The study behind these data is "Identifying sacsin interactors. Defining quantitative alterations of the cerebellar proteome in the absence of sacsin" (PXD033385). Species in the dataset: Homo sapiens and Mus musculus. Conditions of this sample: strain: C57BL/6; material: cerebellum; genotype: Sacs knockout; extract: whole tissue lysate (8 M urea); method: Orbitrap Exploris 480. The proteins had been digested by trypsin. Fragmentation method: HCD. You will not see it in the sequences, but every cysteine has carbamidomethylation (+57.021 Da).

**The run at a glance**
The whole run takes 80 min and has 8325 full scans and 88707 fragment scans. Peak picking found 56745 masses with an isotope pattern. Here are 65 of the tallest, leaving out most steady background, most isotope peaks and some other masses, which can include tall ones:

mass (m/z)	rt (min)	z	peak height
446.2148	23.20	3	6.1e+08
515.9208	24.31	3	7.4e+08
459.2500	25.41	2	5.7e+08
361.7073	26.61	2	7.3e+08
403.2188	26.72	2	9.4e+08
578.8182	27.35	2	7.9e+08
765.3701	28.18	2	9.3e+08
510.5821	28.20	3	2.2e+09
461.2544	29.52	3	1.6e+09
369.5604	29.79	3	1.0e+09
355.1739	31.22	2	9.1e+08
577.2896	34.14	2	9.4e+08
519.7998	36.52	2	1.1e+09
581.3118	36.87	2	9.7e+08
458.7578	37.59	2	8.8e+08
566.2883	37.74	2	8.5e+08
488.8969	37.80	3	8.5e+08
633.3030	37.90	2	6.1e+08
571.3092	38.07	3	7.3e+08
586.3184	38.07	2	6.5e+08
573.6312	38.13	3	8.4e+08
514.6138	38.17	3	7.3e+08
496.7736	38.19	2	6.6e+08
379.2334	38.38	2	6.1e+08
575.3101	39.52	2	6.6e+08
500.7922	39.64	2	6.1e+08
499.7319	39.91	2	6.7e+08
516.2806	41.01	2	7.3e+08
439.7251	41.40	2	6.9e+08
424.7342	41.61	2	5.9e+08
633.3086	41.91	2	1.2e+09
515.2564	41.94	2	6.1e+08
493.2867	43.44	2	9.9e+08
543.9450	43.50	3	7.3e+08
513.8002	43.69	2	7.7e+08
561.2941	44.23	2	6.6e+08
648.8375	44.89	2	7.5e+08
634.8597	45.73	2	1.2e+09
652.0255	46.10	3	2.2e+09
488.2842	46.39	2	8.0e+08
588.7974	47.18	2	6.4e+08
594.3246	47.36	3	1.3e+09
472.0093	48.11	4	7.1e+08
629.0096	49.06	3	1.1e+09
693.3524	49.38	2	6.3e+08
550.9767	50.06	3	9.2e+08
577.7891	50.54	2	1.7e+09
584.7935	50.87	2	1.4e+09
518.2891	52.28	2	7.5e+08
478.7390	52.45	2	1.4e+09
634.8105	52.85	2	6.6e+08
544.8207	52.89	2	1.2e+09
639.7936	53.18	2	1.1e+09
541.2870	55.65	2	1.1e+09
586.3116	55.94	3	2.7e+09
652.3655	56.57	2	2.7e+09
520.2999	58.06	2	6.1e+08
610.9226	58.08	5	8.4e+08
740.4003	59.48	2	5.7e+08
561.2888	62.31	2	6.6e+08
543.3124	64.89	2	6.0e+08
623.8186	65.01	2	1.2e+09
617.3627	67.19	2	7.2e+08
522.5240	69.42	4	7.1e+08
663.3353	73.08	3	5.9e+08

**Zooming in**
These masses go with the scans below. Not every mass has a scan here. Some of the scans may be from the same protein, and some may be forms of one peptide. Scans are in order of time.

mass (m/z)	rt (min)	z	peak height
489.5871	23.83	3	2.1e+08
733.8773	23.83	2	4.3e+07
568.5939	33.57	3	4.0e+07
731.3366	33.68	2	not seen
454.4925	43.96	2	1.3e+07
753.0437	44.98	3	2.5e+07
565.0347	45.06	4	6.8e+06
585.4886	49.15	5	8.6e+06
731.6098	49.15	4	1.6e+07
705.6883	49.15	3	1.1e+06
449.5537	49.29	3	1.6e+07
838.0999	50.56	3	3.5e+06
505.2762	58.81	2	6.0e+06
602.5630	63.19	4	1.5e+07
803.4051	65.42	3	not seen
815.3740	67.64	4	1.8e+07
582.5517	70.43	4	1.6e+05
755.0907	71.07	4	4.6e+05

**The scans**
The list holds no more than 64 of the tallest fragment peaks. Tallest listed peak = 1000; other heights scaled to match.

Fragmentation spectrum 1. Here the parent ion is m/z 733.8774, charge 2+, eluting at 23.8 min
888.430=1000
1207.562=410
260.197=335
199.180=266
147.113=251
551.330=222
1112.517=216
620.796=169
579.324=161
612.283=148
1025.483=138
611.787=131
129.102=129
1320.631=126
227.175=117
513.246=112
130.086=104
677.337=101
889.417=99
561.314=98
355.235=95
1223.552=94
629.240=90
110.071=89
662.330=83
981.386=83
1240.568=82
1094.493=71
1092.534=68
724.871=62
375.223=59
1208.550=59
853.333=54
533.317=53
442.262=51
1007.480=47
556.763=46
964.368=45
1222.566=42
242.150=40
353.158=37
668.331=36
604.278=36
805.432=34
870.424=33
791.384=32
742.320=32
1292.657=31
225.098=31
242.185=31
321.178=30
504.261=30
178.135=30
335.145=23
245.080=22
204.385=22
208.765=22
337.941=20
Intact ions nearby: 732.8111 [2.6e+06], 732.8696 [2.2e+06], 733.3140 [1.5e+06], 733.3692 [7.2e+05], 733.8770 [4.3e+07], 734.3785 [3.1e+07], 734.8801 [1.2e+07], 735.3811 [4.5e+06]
Putative peptide: LIQSHPESAEDLK - almost certain, 99%
From: Spectrin alpha chain, non-erythrocytic 1 (Sptan1, P16546)
What each peak is: {"147.113": "y1", "260.197": "y2", "375.223": "y3", "504.261": "y4", "662.330": "y6", "791.384": "y7", "888.430": "y8", "1025.483": "y9", "513.246": "y9++", "1112.517": "y10", "556.763": "y10++", "1240.568": "y11", "620.796": "y11++", "677.337": "y12++", "227.175": "b2", "355.235": "b3", "442.262": "b4", "579.324": "b5", "805.432": "b7", "1092.534": "b10", "1207.562": "b11", "604.278": "b11++", "1320.631": "b12", "129.102": "y1-H2O", "130.086": "y1-NH3", "242.185": "y2-H2O", "870.424": "y8-H2O", "1007.480": "y9-H2O", "1094.493": "y10-H2O", "1222.566": "y11-H2O", "1223.552": "y11-NH3", "611.787": "y11-H2O++", "612.283": "y11-NH3++", "668.331": "y12-H2O++", "561.314": "b5-H2O", "199.180": "a2", "551.330": "a5", "724.871": "parent-H2O++", "225.098": "int(SH)", "242.150": "int(IQ)", "335.145": "int(QSH-H2O)", "353.158": "int(QSH)", "629.240": "int(PESAED)", "110.071": "H immonium"}

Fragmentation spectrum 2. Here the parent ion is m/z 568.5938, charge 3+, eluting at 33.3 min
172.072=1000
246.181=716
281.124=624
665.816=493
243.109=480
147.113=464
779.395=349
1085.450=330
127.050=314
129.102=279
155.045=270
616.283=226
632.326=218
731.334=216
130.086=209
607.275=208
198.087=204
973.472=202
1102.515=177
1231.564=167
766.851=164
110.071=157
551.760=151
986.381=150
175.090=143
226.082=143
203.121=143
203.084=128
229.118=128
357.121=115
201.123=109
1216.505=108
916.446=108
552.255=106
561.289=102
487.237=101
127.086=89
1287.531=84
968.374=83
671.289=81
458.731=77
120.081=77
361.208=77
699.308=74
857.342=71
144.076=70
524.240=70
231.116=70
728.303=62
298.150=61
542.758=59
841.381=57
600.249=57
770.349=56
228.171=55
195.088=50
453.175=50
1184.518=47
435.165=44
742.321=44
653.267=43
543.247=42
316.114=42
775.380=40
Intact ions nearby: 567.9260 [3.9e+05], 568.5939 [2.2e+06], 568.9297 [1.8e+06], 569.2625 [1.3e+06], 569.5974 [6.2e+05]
Putative peptide: GNAMVEEGHFAAEDVK - almost certain, 99%
From: Spectrin alpha chain, non-erythrocytic 1 (Sptan1, P16546)
What each peak is: {"147.113": "y1", "246.181": "y2", "361.208": "y3", "561.289": "y5", "632.326": "y6", "779.395": "y7", "916.446": "y8", "458.731": "y8++", "973.472": "y9", "487.237": "y9++", "1102.515": "y10", "551.760": "y10++", "1231.564": "y11", "616.283": "y11++", "665.816": "y12++", "731.334": "y13++", "766.851": "y14++", "172.072": "b2", "243.109": "b3", "129.102": "y1-H2O", "130.086": "y1-NH3", "228.171": "y2-H2O", "542.758": "y10-H2O++", "543.247": "y10-NH3++", "607.275": "y11-H2O++", "155.045": "b2-NH3", "226.082": "b3-NH3", "357.121": "b4-NH3", "144.076": "a2", "175.090": "int(AM-CO)", "195.088": "int(GH)", "201.123": "int(VE-CO)", "203.084": "int(AM)", "203.121": "int(MV-CO)", "229.118": "int(VE)", "231.116": "int(MV)", "316.114": "int(EEG)", "453.175": "int(EEGH)", "110.071": "H immonium", "120.081": "F immonium"}

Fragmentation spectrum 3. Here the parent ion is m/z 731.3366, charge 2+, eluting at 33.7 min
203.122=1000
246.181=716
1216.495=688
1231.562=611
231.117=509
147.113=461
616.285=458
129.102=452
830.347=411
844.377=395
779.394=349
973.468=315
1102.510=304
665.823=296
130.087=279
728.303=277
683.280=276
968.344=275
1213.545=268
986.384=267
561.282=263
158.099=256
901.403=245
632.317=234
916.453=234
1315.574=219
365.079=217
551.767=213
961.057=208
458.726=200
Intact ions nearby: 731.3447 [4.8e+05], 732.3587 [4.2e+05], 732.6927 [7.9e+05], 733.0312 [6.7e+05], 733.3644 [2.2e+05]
Relative to scan 2, this peptide measures about 242.10 Da lighter. The peaks in common include that scan's y8, y8++, y9, y10, y10++, y11, y11++ and y12++.
Putative peptide: MVEEGHFAAEDVK - almost certain, 99%
From: Spectrin alpha chain, non-erythrocytic 1 (Sptan1, P16546)
What each peak is: {"147.113": "y1", "246.181": "y2", "561.282": "y5", "632.317": "y6", "779.394": "y7", "916.453": "y8", "458.726": "y8++", "973.468": "y9", "1102.510": "y10", "551.767": "y10++", "1231.562": "y11", "616.285": "y11++", "665.823": "y12++", "231.117": "b2", "683.280": "b6", "830.347": "b7", "901.403": "b8", "1216.495": "b11", "1315.574": "b12", "129.102": "y1-H2O", "130.087": "y1-NH3", "1213.545": "y11-H2O", "203.122": "a2"}

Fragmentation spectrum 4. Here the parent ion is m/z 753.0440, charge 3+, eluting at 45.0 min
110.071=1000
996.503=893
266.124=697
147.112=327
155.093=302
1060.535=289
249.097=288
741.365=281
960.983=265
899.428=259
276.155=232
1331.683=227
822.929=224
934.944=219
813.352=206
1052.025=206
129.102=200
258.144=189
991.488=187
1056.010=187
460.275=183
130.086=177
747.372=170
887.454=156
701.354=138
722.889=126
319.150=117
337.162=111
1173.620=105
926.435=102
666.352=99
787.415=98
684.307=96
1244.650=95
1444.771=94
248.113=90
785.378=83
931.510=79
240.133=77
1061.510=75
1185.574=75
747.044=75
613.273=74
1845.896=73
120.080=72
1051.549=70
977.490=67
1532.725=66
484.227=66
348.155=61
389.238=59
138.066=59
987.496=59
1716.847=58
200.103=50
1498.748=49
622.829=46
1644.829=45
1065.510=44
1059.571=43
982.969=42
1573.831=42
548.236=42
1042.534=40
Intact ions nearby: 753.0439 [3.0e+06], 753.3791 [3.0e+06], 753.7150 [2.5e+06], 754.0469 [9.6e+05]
Putative peptide: HQAFEAELSANQSRIDALEK - almost certain, 99%
From: Spectrin alpha chain, non-erythrocytic 1 (Sptan1, P16546)
What each peak is: {"147.112": "y1", "276.155": "y2", "389.238": "y3", "460.275": "y4", "931.510": "y8", "1059.571": "y9", "1173.620": "y10", "1244.650": "y11", "622.829": "y11++", "1331.683": "y12", "666.352": "y12++", "1444.771": "y13", "722.889": "y13++", "787.415": "y14++", "822.929": "y15++", "887.454": "y16++", "960.983": "y17++", "996.503": "y18++", "1060.535": "y19++", "266.124": "b2", "337.162": "b3", "484.227": "b4", "613.273": "b5", "684.307": "b6", "813.352": "b7", "926.435": "b8", "785.378": "b14++", "899.428": "b16++", "934.944": "b17++", "991.488": "b18++", "1056.010": "b19++", "129.102": "y1-H2O", "130.086": "y1-NH3", "258.144": "y2-H2O", "987.496": "y18-H2O++", "1052.025": "y19-NH3++", "248.113": "b2-H2O", "249.097": "b2-NH3", "319.150": "b3-H2O", "982.969": "b18-NH3++", "747.044": "parent-H2O+++", "747.372": "parent-NH3+++", "200.103": "int(QA)", "348.155": "int(AFE)", "110.071": "H immonium", "120.080": "F immonium"}

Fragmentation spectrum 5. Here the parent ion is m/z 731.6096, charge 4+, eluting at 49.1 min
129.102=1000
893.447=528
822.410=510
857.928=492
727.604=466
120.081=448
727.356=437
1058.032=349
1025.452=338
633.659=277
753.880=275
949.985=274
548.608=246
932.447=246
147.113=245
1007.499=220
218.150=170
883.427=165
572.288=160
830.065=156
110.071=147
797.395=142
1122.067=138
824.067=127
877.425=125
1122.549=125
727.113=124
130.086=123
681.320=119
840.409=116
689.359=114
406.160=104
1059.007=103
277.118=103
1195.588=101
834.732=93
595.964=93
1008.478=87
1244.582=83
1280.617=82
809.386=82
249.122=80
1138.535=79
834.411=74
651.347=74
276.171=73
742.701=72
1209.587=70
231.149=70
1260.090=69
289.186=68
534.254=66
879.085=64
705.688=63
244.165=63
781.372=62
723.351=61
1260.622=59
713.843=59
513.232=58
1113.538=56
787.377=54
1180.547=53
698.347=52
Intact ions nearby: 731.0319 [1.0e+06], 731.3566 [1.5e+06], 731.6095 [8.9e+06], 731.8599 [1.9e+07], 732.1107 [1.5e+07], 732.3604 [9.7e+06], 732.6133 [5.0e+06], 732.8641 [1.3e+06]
Putative peptide: KFEEFQTDLAAHEERVNEVSQFAAK - almost certain, 99%
From: Spectrin alpha chain, non-erythrocytic 1 (Sptan1, P16546)
What each peak is: {"147.113": "y1", "218.150": "y2", "289.186": "y3", "651.347": "y6", "689.359": "y12++", "753.880": "y13++", "822.410": "y14++", "548.608": "y14+++", "857.928": "y15++", "572.288": "y15+++", "893.447": "y16++", "595.964": "y16+++", "949.985": "y17++", "633.659": "y17+++", "1007.499": "y18++", "1058.032": "y19++", "705.688": "y19+++", "1122.067": "y20++", "1195.588": "y21++", "797.395": "y21+++", "840.409": "y22+++", "883.427": "y23+++", "932.447": "y24+++", "276.171": "b2", "534.254": "b4", "681.320": "b5", "809.386": "b6", "1025.452": "b8", "513.232": "b8++", "1138.535": "b9", "1209.587": "b10", "1280.617": "b11", "1180.547": "b20++", "787.377": "b20+++", "1244.582": "b21++", "830.065": "b21+++", "879.085": "b22+++", "129.102": "y1-H2O", "130.086": "y1-NH3", "1113.538": "y20-NH3++", "727.113": "parent-H2O++++", "727.356": "parent-NH3++++", "249.122": "int(FE-CO)", "277.118": "int(FE)", "406.160": "int(FEE)", "110.071": "H immonium", "120.081": "F immonium", "727.604": "parent-NH3++++ isotope"}

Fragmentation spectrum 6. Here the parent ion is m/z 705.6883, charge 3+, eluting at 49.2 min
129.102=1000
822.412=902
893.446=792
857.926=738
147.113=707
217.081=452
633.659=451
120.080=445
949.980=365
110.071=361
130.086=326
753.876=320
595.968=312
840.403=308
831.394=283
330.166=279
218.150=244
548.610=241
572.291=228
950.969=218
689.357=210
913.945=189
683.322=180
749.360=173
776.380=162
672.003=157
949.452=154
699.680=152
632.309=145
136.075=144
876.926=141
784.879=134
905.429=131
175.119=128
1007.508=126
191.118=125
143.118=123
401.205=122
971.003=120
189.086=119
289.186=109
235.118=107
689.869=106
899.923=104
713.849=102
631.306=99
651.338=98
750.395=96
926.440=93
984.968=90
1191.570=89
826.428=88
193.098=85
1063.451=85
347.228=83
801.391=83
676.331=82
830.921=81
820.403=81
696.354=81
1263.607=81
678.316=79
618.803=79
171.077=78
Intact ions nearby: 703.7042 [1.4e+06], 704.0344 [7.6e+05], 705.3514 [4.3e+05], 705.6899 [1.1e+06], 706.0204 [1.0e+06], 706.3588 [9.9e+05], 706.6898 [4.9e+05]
Relative to scan 5, this peptide measures about 808.37 Da lighter. Shared peaks include scan 5's y13++, y14++, y15++, y16++, y16+++, y17++, y17+++ and y18++. Moved by the same mass, divided by the ion's charge: scan 5's b8 to 217.081 (b2 here), b9 to 330.166 (b3 here), b20++ to 776.380 (b14++ here), b21++ to 840.403 (b15++ here).
Putative peptide: TDLAAHEERVNEVSQFAAK - almost certain, 99%
From: Spectrin alpha chain, non-erythrocytic 1 (Sptan1, P16546)
What each peak is: {"147.113": "y1", "218.150": "y2", "289.186": "y3", "651.338": "y6", "689.357": "y12++", "753.876": "y13++", "822.412": "y14++", "857.926": "y15++", "893.446": "y16++", "595.968": "y16+++", "949.980": "y17++", "633.659": "y17+++", "1007.508": "y18++", "672.003": "y18+++", "217.081": "b2", "330.166": "b3", "401.205": "b4", "618.803": "b11++", "683.322": "b12++", "776.380": "b14++", "840.403": "b15++", "913.945": "b16++", "949.452": "b17++", "984.968": "b18++", "129.102": "y1-H2O", "130.086": "y1-NH3", "831.394": "b15-H2O++", "905.429": "b16-NH3++", "189.086": "a2", "699.680": "parent-H2O+++", "110.071": "H immonium", "120.080": "F immonium"}

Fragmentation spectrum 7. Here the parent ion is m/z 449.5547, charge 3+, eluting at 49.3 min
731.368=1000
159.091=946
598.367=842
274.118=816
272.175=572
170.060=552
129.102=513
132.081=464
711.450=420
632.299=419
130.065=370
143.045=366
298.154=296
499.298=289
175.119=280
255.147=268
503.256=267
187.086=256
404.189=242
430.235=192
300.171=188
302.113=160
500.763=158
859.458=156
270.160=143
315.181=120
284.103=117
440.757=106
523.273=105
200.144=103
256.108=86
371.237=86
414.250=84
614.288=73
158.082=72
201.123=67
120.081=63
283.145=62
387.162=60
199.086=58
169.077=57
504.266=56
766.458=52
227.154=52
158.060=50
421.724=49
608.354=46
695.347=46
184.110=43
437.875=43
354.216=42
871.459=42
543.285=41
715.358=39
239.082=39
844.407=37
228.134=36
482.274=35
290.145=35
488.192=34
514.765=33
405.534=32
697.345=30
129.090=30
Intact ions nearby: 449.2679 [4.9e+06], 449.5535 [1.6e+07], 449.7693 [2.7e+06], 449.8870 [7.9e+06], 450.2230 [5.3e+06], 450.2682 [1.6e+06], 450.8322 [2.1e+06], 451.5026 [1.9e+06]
Putative peptide: DWWKVEVNDR - almost certain, 99%
From: Spectrin alpha chain, non-erythrocytic 1 (Sptan1, P16546)
What each peak is: {"175.119": "y1", "290.145": "y2", "404.189": "y3", "503.256": "y4", "632.299": "y5", "731.368": "y6", "859.458": "y7", "430.235": "y7++", "523.273": "y8++", "302.113": "b2", "488.192": "b3", "715.358": "b5", "387.162": "y3-NH3", "614.288": "y5-H2O", "421.724": "y7-NH3++", "514.765": "y8-NH3++", "284.103": "b2-H2O", "697.345": "b5-H2O", "274.118": "a2", "315.181": "int(WK)", "414.250": "int(WKV)", "159.091": "W immonium"}

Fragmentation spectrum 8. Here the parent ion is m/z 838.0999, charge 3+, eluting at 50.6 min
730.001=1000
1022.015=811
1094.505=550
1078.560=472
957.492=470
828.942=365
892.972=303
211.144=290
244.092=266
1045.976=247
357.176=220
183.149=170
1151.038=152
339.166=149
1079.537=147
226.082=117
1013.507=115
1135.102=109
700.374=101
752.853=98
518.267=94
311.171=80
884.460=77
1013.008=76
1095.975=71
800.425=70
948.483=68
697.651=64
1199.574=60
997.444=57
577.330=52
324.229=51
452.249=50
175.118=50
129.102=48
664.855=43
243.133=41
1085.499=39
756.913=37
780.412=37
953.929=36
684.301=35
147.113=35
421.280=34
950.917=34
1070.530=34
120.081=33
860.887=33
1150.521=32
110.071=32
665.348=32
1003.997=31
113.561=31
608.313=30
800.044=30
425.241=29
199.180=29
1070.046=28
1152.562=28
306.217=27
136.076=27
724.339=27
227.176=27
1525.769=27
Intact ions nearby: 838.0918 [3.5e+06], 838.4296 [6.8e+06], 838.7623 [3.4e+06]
Putative peptide: ENLLEEQGSIALRQGQIDNQTR - highly likely, 90%
From: Spectrin alpha chain, non-erythrocytic 1 (Sptan1, P16546)
What each peak is: {"175.118": "y1", "518.267": "y4", "608.313": "y10++", "664.855": "y11++", "700.374": "y12++", "756.913": "y13++", "800.425": "y14++", "828.942": "y15++", "892.972": "y16++", "957.492": "y17++", "1022.015": "y18++", "1078.560": "y19++", "1135.102": "y20++", "244.092": "b2", "357.176": "b3", "884.460": "y16-NH3++", "948.483": "y17-H2O++", "1013.008": "y18-H2O++", "1013.507": "y18-NH3++", "1070.046": "y19-NH3++", "226.082": "b2-H2O", "339.166": "b3-H2O", "452.249": "b4-H2O", "199.180": "int(LL-CO)", "227.176": "int(LL)", "243.133": "int(LE)"}

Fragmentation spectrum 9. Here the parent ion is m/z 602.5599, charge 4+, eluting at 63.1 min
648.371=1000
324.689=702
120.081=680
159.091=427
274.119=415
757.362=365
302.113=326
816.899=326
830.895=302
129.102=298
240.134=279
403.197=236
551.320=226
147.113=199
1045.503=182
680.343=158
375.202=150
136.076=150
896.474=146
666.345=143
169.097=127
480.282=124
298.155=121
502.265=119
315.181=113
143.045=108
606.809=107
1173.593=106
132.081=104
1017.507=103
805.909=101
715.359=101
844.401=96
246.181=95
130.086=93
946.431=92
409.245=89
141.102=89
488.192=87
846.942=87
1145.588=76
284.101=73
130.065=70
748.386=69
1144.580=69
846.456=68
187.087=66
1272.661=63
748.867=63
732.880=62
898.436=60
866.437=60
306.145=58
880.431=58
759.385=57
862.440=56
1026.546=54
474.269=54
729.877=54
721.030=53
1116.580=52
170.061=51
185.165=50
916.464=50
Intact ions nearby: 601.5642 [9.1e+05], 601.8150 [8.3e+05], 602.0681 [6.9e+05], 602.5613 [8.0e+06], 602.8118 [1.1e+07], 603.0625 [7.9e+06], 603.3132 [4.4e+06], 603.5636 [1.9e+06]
Compared with scan 7, this peptide measures about 1060.57 Da heavier. The peaks in common include that scan's b2, b3 and b5.
Putative peptide: DWWKVEVNDRQGFVPAAYVK - almost certain, 99%
From: Spectrin alpha chain, non-erythrocytic 1 (Sptan1, P16546)
What each peak is: {"147.113": "y1", "246.181": "y2", "409.245": "y3", "480.282": "y4", "551.320": "y5", "648.371": "y6", "324.689": "y6++", "732.880": "y13++", "846.942": "y15++", "896.474": "y16++", "302.113": "b2", "488.192": "b3", "715.359": "b5", "844.401": "b6", "757.362": "b12++", "830.895": "b13++", "880.431": "b14++", "129.102": "y1-H2O", "130.086": "y1-NH3", "284.101": "b2-H2O", "274.119": "a2", "141.102": "int(PA-CO)", "169.097": "int(PA)", "240.134": "int(PAA)", "306.145": "int(AAY)", "315.181": "int(WK)", "403.197": "int(PAAY)", "502.265": "int(PAAYV)", "120.081": "F immonium", "136.076": "Y immonium", "159.091": "W immonium"}

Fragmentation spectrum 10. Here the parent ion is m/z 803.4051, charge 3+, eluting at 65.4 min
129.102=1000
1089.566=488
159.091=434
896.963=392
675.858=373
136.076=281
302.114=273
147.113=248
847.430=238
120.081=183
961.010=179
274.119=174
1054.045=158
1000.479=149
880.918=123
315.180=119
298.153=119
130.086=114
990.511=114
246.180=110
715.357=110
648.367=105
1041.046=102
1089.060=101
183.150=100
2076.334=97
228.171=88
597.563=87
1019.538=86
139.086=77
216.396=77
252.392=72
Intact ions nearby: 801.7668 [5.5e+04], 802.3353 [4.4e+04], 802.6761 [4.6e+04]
Relative to scan 9, this peptide measures about 0.98 Da heavier. The peaks in common include that scan's b2, b5, y1, y2 and y6. Shifted by that mass, divided by the ion's charge: scan 9's b14++ to 880.918, y15++ to 847.430, y16++ to 896.963.
Putative peptide: DWWKVEVN(+0.98)DRQGFVPAAYVK - highly likely, 85%
From: Spectrin alpha chain, non-erythrocytic 1 (Sptan1, P16546)
What each peak is: {"147.113": "y1", "246.180": "y2", "648.367": "y6", "675.858": "y12++", "847.430": "y15++", "896.963": "y16++", "961.010": "y17++", "1054.045": "y18++", "302.114": "b2", "715.357": "b5", "880.918": "b14++", "1000.479": "b17++", "129.102": "y1-H2O", "130.086": "y1-NH3", "228.171": "y2-H2O", "274.119": "a2", "315.180": "int(WK)", "120.081": "F immonium", "136.076": "Y immonium", "159.091": "W immonium"}

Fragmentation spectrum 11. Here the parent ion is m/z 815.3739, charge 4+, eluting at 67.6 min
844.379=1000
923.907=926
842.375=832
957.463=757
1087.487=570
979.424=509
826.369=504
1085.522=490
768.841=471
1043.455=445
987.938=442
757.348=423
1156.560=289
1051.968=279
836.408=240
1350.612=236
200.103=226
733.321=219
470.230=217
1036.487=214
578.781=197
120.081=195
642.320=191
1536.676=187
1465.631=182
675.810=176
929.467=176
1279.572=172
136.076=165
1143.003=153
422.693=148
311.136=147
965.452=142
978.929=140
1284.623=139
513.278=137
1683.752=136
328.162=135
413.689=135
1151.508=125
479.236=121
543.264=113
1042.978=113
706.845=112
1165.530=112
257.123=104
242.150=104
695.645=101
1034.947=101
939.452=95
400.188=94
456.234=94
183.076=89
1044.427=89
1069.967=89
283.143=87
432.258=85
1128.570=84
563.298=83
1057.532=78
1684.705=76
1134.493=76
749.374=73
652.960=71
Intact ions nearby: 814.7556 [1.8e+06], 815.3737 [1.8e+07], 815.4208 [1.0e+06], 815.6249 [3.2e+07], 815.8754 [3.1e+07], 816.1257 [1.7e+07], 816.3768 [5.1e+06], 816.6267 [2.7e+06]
Putative peptide: RQDLEDSLQAQQYFADANEAESWMREK - almost certain, 99%
From: Spectrin alpha chain, non-erythrocytic 1 (Sptan1, P16546)
What each peak is: {"432.258": "y3", "563.298": "y4", "749.374": "y5", "836.408": "y6", "965.452": "y7", "1036.487": "y8", "1165.530": "y9", "1279.572": "y10", "1350.612": "y11", "675.810": "y11++", "1465.631": "y12", "733.321": "y12++", "1536.676": "y13", "768.841": "y13++", "1683.752": "y14", "842.375": "y14++", "923.907": "y15++", "987.938": "y16++", "1051.968": "y17++", "1087.487": "y18++", "1151.508": "y19++", "513.278": "b4", "642.320": "b5", "757.348": "b6", "844.379": "b7", "422.693": "b7++", "957.463": "b8", "479.236": "b8++", "1085.522": "b9", "543.264": "b9++", "1156.560": "b10", "578.781": "b10++", "1284.623": "b11", "706.845": "b12++", "978.929": "y16-H2O++", "979.424": "y16-NH3++", "1043.455": "y17-NH3++", "1143.003": "y19-NH3++", "826.369": "b7-H2O", "413.689": "b7-H2O++", "939.452": "b8-H2O", "470.230": "b8-H2O++", "929.467": "a8", "1057.532": "a9", "1128.570": "a10", "200.103": "int(QA)", "242.150": "int(LQ)", "257.123": "int(QQ)", "328.162": "int(QAQ)", "120.081": "F immonium", "136.076": "Y immonium"}

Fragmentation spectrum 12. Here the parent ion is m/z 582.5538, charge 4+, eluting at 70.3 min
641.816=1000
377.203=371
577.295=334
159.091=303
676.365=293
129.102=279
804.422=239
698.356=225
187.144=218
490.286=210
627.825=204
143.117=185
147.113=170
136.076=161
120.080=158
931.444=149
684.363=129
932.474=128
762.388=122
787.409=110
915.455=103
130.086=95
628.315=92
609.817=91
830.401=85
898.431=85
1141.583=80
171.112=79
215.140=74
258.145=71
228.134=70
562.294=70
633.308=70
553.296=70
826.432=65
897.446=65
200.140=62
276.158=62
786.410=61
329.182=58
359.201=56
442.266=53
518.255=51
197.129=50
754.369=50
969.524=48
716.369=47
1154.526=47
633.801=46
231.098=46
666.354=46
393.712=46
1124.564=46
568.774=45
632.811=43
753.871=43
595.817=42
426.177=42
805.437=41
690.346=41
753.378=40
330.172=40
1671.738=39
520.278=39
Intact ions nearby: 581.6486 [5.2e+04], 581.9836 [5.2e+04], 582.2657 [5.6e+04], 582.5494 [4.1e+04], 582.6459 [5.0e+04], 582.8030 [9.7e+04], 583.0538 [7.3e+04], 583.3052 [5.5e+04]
Putative peptide: KFM(+15.99)LFREANELQQWITEK - almost certain, 99%
From: Spectrin alpha chain, non-erythrocytic 1 (Sptan1, P16546)
What each peak is: {"147.113": "y1", "276.158": "y2", "377.203": "y3", "490.286": "y4", "676.365": "y5", "804.422": "y6", "932.474": "y7", "520.278": "b8++", "577.295": "b9++", "641.816": "b10++", "698.356": "b11++", "762.388": "b12++", "129.102": "y1-H2O", "130.086": "y1-NH3", "258.145": "y2-H2O", "330.172": "y5-NH3++", "786.410": "y6-H2O", "787.409": "y6-NH3", "393.712": "y6-H2O++", "915.455": "y7-NH3", "568.774": "b9-NH3++", "632.811": "b10-H2O++", "633.308": "b10-NH3++", "753.378": "b12-H2O++", "753.871": "b12-NH3++", "187.144": "int(IT-CO)", "197.129": "int(IT-H2O)", "215.140": "int(IT)", "231.098": "int(TE)", "120.080": "F immonium", "159.091": "W immonium", "754.369": "b12-NH3++ isotope"}

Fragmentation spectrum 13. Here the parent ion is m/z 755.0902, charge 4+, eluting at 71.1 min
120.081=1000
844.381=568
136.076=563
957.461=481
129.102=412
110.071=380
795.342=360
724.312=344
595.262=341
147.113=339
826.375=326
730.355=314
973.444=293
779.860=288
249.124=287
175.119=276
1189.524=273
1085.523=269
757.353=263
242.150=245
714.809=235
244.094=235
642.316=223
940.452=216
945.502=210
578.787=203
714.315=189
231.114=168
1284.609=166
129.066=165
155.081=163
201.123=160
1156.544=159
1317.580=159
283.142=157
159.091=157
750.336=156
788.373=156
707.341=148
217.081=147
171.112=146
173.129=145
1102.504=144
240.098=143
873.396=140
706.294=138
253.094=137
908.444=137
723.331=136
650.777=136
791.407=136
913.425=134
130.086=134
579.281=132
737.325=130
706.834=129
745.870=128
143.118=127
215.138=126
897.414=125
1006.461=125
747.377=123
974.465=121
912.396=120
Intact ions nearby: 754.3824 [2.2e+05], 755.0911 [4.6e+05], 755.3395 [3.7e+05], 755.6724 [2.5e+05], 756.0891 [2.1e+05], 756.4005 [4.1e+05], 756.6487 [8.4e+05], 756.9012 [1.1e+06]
Compared with scan 11, the neutral mass is about 241.13 Da lighter. The peaks in common include scan 11's b6, b7, b8, b9, b10, b10++, b11 and b12++. Moved by the same mass: scan 11's y6 to 595.262 (y4 here), y7 to 724.312 (y5 here), y8 to 795.342 (y6 here).
Putative peptide: RQDLEDSLQAQQYFADANEAESWM(+15.99)R - almost certain, 99%
From: Spectrin alpha chain, non-erythrocytic 1 (Sptan1, P16546)
What each peak is: {"175.119": "y1", "595.262": "y4", "724.312": "y5", "795.342": "y6", "642.316": "b5", "757.353": "b6", "844.381": "b7", "957.461": "b8", "1085.523": "b9", "1156.544": "b10", "578.787": "b10++", "1284.609": "b11", "706.834": "b12++", "788.373": "b13++", "897.414": "b15++", "706.294": "y5-H2O", "826.375": "b7-H2O", "940.452": "b8-NH3", "779.860": "b13-NH3++", "173.129": "int(SL-CO)", "201.123": "int(SL)", "217.081": "int(ES)", "242.150": "int(LQ)", "244.094": "int(QD)", "120.081": "F immonium", "136.076": "Y immonium", "159.091": "W immonium", "707.341": "b12++ isotope"}

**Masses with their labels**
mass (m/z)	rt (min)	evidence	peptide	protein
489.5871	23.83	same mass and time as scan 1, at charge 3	LIQSHPESAEDLK	Sptan1
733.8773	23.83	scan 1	LIQSHPESAEDLK	Sptan1
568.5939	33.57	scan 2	GNAMVEEGHFAAEDVK	Sptan1
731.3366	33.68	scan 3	MVEEGHFAAEDVK	Sptan1
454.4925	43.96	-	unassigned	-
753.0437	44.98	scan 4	HQAFEAELSANQSRIDALEK	Sptan1
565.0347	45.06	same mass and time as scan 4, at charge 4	HQAFEAELSANQSRIDALEK	Sptan1
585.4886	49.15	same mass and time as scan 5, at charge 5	KFEEFQTDLAAHEERVNEVSQFAAK	Sptan1
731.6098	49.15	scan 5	KFEEFQTDLAAHEERVNEVSQFAAK	Sptan1
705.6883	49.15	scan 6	TDLAAHEERVNEVSQFAAK	Sptan1
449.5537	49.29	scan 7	DWWKVEVNDR	Sptan1
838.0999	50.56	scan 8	ENLLEEQGSIALRQGQIDNQTR	Sptan1
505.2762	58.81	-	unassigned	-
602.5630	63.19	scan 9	DWWKVEVNDRQGFVPAAYVK	Sptan1
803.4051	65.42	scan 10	DWWKVEVN(+0.98)DRQGFVPAAYVK	Sptan1
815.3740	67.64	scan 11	RQDLEDSLQAQQYFADANEAESWMREK	Sptan1
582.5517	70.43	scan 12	KFM(+15.99)LFREANELQQWITEK	Sptan1
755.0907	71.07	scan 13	RQDLEDSLQAQQYFADANEAESWM(+15.99)R	Sptan1

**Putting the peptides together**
- Scans 1, 2, 3, 4, 5, 6, 7, 8, 9, 10, 11, 12 and 13: 12 peptides of Spectrin alpha chain, non-erythrocytic 1 (Sptan1, P16546). These scans cover residues 190-214, 614-633, 847-862, 883-909, 1003-1022, 1033-1054, 1093-1110 and 1299-1311 of its 2472 residues.